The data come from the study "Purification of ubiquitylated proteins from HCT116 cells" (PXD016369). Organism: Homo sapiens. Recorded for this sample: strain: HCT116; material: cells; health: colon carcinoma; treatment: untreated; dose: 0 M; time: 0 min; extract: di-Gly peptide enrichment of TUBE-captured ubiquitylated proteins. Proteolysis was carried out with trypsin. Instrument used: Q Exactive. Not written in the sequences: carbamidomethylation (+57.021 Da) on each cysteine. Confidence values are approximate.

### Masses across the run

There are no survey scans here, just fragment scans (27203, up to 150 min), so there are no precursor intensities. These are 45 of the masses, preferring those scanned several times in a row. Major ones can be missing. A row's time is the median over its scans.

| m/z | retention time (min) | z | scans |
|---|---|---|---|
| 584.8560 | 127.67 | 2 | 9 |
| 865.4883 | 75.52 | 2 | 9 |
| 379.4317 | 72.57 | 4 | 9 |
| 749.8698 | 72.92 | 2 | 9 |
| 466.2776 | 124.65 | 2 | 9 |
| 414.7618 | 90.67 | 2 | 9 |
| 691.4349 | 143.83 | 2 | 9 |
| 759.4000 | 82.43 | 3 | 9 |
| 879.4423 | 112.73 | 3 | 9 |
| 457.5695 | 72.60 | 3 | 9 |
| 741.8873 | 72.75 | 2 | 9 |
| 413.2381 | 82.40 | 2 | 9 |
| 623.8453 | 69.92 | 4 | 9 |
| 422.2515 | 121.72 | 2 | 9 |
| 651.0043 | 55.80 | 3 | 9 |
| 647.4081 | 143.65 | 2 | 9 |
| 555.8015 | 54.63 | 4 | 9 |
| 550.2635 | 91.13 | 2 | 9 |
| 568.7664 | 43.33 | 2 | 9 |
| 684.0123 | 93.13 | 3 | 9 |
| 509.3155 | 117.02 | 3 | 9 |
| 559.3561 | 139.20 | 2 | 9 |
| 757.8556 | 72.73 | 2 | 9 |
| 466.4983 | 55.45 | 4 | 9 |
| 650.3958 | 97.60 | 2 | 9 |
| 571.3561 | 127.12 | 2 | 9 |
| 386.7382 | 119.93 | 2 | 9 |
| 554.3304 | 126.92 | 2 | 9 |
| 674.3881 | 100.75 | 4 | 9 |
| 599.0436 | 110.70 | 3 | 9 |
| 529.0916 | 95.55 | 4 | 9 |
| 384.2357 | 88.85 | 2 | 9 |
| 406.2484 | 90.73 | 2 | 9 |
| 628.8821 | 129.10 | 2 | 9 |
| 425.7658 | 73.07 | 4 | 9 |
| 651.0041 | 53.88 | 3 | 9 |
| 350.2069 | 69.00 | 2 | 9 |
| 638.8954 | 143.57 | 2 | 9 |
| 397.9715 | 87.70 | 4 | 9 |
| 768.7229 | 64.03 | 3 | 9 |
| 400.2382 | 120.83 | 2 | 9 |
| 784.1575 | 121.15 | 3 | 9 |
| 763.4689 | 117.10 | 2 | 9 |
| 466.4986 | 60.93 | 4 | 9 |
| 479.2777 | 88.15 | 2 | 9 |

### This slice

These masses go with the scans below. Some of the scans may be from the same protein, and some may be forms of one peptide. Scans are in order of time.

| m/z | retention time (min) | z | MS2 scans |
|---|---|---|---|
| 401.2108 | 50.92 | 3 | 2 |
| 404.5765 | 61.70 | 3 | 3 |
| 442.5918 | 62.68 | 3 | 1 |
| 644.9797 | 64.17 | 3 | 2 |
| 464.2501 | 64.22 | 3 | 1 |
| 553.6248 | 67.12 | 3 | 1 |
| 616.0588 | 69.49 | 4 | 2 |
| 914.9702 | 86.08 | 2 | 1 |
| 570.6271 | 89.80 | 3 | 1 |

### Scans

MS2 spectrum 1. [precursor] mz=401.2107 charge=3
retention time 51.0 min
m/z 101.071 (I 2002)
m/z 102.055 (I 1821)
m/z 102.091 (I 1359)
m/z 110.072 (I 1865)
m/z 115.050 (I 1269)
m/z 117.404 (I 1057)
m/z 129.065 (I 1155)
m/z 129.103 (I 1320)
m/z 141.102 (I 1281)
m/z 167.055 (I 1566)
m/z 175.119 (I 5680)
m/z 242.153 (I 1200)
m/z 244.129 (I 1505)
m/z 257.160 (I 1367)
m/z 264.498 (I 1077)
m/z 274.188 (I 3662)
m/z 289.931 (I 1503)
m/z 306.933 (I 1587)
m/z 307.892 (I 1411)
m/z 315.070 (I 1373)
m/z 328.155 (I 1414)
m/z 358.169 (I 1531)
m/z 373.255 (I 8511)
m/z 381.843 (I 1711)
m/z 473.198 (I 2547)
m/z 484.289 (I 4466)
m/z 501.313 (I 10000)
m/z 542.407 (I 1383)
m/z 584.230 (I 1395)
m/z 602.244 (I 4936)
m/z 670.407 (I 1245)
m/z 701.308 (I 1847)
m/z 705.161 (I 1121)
Proposed peptides:
- K[+114.0429]DDEVQVVR (secure)
Ion assignments:
101.071 → immonium Q
102.055 → immonium E
175.119 → y1
257.160 → y2-NH3
274.188 → y2
358.169 → b2
373.255 → y3
473.198 → b3
484.289 → y4-NH3
501.313 → y4
584.230 → b4-H2O
602.244 → b4
701.308 → b5

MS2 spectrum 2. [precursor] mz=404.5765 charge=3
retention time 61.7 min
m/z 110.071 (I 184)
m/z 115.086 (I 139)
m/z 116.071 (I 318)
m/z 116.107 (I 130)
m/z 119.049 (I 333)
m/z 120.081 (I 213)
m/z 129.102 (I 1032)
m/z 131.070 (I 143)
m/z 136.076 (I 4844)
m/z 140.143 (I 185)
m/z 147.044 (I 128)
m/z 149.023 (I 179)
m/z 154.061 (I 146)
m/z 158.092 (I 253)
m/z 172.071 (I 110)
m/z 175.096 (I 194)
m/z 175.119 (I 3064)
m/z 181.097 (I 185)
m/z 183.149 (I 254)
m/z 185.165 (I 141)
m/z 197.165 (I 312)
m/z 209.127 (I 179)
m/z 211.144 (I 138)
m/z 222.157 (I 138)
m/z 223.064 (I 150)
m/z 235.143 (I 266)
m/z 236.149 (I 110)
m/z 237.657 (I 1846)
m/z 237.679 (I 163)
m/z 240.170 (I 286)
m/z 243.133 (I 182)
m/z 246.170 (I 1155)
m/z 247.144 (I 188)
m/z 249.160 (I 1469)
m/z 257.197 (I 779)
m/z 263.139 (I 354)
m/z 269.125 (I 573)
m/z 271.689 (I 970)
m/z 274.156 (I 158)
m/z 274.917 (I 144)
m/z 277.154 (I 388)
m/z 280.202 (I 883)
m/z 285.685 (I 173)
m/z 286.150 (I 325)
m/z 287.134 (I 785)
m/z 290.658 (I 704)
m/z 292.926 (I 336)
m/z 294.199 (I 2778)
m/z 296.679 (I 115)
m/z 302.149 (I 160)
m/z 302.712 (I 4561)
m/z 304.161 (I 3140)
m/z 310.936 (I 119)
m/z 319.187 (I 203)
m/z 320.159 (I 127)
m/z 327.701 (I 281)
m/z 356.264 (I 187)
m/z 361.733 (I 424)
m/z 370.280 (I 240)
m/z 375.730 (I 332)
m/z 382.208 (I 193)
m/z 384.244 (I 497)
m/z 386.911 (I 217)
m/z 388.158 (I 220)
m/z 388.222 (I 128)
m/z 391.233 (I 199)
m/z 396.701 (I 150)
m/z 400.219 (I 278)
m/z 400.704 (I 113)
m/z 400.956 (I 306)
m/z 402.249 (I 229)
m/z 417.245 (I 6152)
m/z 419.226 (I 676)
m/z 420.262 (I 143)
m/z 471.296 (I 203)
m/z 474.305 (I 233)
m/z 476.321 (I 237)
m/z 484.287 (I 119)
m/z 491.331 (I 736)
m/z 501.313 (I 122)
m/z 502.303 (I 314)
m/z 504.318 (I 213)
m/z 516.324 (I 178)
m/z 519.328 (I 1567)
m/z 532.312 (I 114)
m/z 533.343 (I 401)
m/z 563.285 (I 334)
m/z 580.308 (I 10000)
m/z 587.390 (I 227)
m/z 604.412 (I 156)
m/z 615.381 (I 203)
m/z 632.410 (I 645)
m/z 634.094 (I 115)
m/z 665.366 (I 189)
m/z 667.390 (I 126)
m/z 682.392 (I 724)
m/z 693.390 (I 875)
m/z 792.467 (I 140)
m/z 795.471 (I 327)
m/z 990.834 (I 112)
Proposed peptides:
- KKYVIYIER (secure)
Ion assignments:
129.102 → b2 2+
136.076 → immonium Y
158.092 → y1-NH3
175.119 → y1
209.127 → y3 2+
235.143 → internal YV-CO
240.170 → b2-NH3
243.133 → internal IE
249.160 → internal IY-CO
257.197 → b2
263.139 → internal YV
277.154 → internal IY
286.150 → y2-H2O
287.134 → y2-NH3
290.658 → y4 2+
304.161 → y2
388.222 → y6-NH3 2+
391.233 → internal KYV
400.219 → y3-NH3
402.249 → b3-H2O
417.245 → y3
420.262 → b3
491.331 → a4
501.313 → b4-H2O
502.303 → b4-NH3
504.318 → internal KYVI
519.328 → b4
563.285 → y4-NH3
580.308 → y4
615.381 → b5-NH3
632.410 → b5
693.390 → y5
792.467 → y6
795.471 → b6

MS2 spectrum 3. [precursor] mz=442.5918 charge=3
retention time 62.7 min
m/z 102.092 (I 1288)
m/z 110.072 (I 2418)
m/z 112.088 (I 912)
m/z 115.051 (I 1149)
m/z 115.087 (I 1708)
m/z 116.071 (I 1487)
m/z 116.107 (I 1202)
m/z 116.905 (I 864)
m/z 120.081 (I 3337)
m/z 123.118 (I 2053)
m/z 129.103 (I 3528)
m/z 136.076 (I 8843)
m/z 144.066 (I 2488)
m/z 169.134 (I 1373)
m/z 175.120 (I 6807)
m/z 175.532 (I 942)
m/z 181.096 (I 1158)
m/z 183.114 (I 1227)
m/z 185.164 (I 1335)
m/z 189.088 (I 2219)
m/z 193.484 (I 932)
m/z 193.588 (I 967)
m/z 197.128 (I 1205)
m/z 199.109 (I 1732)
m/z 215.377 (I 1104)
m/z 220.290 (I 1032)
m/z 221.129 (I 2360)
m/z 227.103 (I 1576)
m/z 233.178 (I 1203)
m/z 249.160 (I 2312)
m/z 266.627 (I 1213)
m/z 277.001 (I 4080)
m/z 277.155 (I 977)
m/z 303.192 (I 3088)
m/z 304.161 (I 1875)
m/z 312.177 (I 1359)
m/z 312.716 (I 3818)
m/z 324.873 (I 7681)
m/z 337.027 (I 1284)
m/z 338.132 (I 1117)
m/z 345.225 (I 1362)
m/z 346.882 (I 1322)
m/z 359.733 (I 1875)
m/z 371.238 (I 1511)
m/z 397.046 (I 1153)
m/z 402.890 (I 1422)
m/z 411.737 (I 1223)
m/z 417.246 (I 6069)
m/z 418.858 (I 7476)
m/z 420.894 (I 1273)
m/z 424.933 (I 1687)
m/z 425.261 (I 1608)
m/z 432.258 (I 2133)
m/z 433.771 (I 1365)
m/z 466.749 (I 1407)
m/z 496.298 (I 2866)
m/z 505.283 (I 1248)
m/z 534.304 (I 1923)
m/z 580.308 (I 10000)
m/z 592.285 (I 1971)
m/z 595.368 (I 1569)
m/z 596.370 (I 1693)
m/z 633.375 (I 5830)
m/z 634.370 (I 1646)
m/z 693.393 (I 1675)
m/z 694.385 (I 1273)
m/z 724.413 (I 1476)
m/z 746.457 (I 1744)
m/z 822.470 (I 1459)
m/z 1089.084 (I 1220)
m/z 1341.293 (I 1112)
Relative to scan 2, this peptide measures about 114.05 Da heavier. The peaks in common include that scan's y1, y2, y3, y4 and y5. Shifted by that mass: that scan's b2 to 371.238, b3 to 534.304, b4 to 633.375, b5 to 746.457.
Proposed peptides:
- KK[+114.0429]YVIYIER (probable)
- K[+114.0429]KYVIYIER (outside chance)
Ion assignments (top candidate):
112.088 → immonium R-NH3
136.076 → immonium Y
175.120 → y1
304.161 → y2
371.238 → b2
417.246 → y3
534.304 → b3
580.308 → y4
633.375 → b4
693.393 → y5
746.457 → b5

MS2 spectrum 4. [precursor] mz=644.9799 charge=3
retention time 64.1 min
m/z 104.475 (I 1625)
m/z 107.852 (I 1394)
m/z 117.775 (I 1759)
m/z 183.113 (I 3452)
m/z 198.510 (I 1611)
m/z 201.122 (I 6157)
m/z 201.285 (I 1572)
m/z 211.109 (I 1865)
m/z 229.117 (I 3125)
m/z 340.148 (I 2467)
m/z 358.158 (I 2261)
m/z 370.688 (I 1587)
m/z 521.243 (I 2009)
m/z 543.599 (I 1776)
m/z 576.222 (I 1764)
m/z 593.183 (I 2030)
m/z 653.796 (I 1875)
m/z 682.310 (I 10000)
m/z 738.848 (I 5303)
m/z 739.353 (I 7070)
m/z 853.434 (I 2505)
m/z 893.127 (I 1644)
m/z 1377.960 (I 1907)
Proposed peptides:
- EVEVIGGADK[+114.0429]YHSVCR (probable)
Ion assignments:
201.122 → a2
211.109 → b2-H2O
229.117 → b2
340.148 → b3-H2O
358.158 → b3
521.243 → y4
653.796 → y10 2+
682.310 → y11 2+
738.848 → y12 2+
739.353 → y12 2+ isotope

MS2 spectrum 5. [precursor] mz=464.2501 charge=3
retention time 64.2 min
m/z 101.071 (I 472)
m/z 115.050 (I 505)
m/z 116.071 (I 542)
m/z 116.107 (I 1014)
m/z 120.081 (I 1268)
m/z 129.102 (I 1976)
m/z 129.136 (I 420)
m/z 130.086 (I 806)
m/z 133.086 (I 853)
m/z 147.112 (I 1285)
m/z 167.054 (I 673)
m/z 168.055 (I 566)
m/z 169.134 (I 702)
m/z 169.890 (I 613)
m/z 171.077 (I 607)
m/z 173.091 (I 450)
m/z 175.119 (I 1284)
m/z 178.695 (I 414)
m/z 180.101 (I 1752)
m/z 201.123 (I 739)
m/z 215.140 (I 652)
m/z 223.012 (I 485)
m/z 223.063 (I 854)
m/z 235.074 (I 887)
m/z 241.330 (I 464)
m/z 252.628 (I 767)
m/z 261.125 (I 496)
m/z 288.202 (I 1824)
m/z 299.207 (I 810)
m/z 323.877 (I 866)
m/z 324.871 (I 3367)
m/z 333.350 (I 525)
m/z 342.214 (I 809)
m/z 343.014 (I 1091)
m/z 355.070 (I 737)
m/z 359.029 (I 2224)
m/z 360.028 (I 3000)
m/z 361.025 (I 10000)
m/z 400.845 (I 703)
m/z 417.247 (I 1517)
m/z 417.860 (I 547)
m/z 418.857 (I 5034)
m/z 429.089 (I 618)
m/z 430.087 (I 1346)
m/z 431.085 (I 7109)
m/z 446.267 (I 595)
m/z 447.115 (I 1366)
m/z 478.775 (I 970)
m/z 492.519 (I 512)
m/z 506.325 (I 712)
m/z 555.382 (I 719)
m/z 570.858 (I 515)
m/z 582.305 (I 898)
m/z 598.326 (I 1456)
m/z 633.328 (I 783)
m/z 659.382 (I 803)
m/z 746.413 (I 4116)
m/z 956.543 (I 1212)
Proposed peptides:
- IM[+15.9949]SSPLSK[+114.0429]ELR (secure)
Ion assignments:
175.119 → y1
261.125 → b2
288.202 → y2
417.247 → y3
478.775 → y7 2+
659.382 → y4
746.413 → y5
956.543 → y7

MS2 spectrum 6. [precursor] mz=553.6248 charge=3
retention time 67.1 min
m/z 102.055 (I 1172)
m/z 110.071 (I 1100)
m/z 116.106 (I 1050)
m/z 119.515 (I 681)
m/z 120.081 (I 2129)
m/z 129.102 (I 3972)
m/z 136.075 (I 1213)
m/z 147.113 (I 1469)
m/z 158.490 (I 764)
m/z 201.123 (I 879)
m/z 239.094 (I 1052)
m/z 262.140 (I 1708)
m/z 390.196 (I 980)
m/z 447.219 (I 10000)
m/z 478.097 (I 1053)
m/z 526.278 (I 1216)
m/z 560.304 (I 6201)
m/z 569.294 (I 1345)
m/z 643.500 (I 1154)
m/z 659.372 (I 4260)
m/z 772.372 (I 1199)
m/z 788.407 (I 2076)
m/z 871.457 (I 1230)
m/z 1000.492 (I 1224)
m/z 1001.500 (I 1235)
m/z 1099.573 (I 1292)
Proposed peptides:
- LGTEK[+114.0429]EVEVIGGADK (secure)
Ion assignments:
102.055 → immonium E
129.102 → y1-H2O
147.113 → y1
262.140 → y2
390.196 → y4
447.219 → y5
560.304 → y6
659.372 → y7
788.407 → y8
871.457 → b7
1000.492 → b8
1001.500 → b8 isotope
1099.573 → b9

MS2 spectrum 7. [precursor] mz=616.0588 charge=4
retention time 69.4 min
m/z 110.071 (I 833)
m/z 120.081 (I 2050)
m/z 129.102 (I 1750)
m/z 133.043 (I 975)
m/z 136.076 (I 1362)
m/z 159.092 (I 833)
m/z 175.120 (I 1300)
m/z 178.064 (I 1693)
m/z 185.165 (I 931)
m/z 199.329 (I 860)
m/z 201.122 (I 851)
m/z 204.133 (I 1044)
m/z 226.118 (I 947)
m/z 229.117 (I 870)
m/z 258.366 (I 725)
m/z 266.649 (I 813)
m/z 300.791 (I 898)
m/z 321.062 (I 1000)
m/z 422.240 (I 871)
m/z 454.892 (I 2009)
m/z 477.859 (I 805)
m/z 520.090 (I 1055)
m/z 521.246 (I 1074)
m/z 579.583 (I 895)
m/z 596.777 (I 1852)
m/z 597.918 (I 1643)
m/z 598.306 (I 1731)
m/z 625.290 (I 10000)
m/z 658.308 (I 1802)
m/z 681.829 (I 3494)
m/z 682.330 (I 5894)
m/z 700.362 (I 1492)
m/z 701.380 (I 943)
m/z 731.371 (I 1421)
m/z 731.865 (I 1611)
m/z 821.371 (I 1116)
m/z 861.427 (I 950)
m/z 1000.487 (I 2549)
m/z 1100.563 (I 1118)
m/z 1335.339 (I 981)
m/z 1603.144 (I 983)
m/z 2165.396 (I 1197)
Proposed peptides:
- LGTEK[+114.0429]EVEVIGGADKYHSVCR (probable)
Ion assignments:
110.071 → immonium H
133.043 → immonium C(cam)
136.076 → immonium Y
175.120 → y1
201.122 → internal EV-CO
229.117 → internal EV
454.892 → y12 3+
521.246 → y4
596.777 → y10 2+
598.306 → b10-NH3 2+
625.290 → y11 2+
658.308 → y5
681.829 → y12 2+
731.371 → y13 2+
821.371 → y6
1000.487 → b8

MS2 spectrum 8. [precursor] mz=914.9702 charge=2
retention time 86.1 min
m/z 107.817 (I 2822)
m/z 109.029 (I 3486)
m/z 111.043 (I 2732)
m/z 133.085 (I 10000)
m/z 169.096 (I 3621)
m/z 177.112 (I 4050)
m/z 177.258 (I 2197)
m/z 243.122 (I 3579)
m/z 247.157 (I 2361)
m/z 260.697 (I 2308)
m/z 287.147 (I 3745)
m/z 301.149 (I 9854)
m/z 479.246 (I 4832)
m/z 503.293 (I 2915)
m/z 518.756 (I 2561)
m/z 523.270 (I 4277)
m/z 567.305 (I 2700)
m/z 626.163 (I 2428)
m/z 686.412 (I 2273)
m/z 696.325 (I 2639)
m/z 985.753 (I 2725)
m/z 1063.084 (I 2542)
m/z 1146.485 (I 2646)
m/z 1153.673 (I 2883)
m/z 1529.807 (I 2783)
Proposed peptides:
- K[+114.0429]LFAPQQILQCSPAN (uncertain)
Ion assignments:
301.149 → y3
503.293 → b3
1153.673 → b9

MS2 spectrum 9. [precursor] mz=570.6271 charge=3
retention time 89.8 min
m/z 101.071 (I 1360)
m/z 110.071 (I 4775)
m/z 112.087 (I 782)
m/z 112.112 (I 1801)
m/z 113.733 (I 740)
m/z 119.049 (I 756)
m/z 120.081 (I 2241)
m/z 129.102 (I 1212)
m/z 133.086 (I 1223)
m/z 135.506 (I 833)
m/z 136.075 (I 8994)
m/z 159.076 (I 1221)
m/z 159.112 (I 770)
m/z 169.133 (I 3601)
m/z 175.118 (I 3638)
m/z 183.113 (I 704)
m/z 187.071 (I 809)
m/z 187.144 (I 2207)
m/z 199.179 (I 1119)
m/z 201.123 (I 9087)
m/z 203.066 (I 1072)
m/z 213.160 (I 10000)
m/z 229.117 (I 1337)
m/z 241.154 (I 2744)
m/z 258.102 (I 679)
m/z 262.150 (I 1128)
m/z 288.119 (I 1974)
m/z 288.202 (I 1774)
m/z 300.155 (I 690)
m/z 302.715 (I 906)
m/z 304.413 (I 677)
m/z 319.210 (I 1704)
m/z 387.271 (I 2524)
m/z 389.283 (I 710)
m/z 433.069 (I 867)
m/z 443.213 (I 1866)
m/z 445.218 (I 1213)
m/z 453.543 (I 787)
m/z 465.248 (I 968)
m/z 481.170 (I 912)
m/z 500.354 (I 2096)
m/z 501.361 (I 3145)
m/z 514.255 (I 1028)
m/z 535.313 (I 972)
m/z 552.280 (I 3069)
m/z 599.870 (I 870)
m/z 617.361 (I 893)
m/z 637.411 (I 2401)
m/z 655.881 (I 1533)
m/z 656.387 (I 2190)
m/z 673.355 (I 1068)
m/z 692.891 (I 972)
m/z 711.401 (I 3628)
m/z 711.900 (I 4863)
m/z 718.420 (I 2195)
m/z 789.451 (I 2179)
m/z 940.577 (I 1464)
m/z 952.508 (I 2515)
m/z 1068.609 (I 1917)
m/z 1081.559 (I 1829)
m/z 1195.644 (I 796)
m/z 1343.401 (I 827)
Proposed peptides:
- DLTGELEYATK[+114.0429]ISR (secure)
Ion assignments:
112.087 → immonium R-NH3
136.075 → immonium Y
175.118 → y1
201.123 → a2
229.117 → b2
262.150 → y2
288.119 → internal TGE
300.155 → internal GEL
617.361 → y4
718.420 → y5
789.451 → y6
952.508 → y7
1081.559 → y8

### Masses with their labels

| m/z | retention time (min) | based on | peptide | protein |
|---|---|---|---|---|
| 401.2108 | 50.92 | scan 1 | K[+114.0429]DDEVQVVR | RPL26 (or a close relative) |
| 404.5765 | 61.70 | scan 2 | KKYVIYIER | RPL26 (or a close relative) |
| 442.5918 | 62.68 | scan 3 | KK[+114.0429]YVIYIER (site uncertain) | RPL26 (or a close relative) |
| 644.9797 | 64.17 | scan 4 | EVEVIGGADK[+114.0429]YHSVCR | TK1 |
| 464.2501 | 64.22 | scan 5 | IM[+15.9949]SSPLSK[+114.0429]ELR | RPL26 (or a close relative) |
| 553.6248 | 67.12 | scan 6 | LGTEK[+114.0429]EVEVIGGADK | TK1 |
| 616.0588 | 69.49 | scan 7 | LGTEK[+114.0429]EVEVIGGADKYHSVCR | TK1 |
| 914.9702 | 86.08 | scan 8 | K[+114.0429]LFAPQQILQCSPAN (uncertain) | TK1, if the peptide is right |
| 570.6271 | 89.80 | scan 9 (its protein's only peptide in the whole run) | DLTGELEYATK[+114.0429]ISR | PITHD1 (rests on one peptide) |

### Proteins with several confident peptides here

- Scans 1, 2, 3 and 5: 3 peptides of Large ribosomal subunit protein uL24 (RPL26, P61254). These scans cover residues 29-39, 51-59 and 76-84 of its 145 residues. Each could also come from a close relative.
- Scans 4, 6 and 7: 3 peptides of Thymidine kinase, cytosolic (TK1, P04183). These scans cover residues 166-186 of its 234 residues. Scan 8 may belong here too.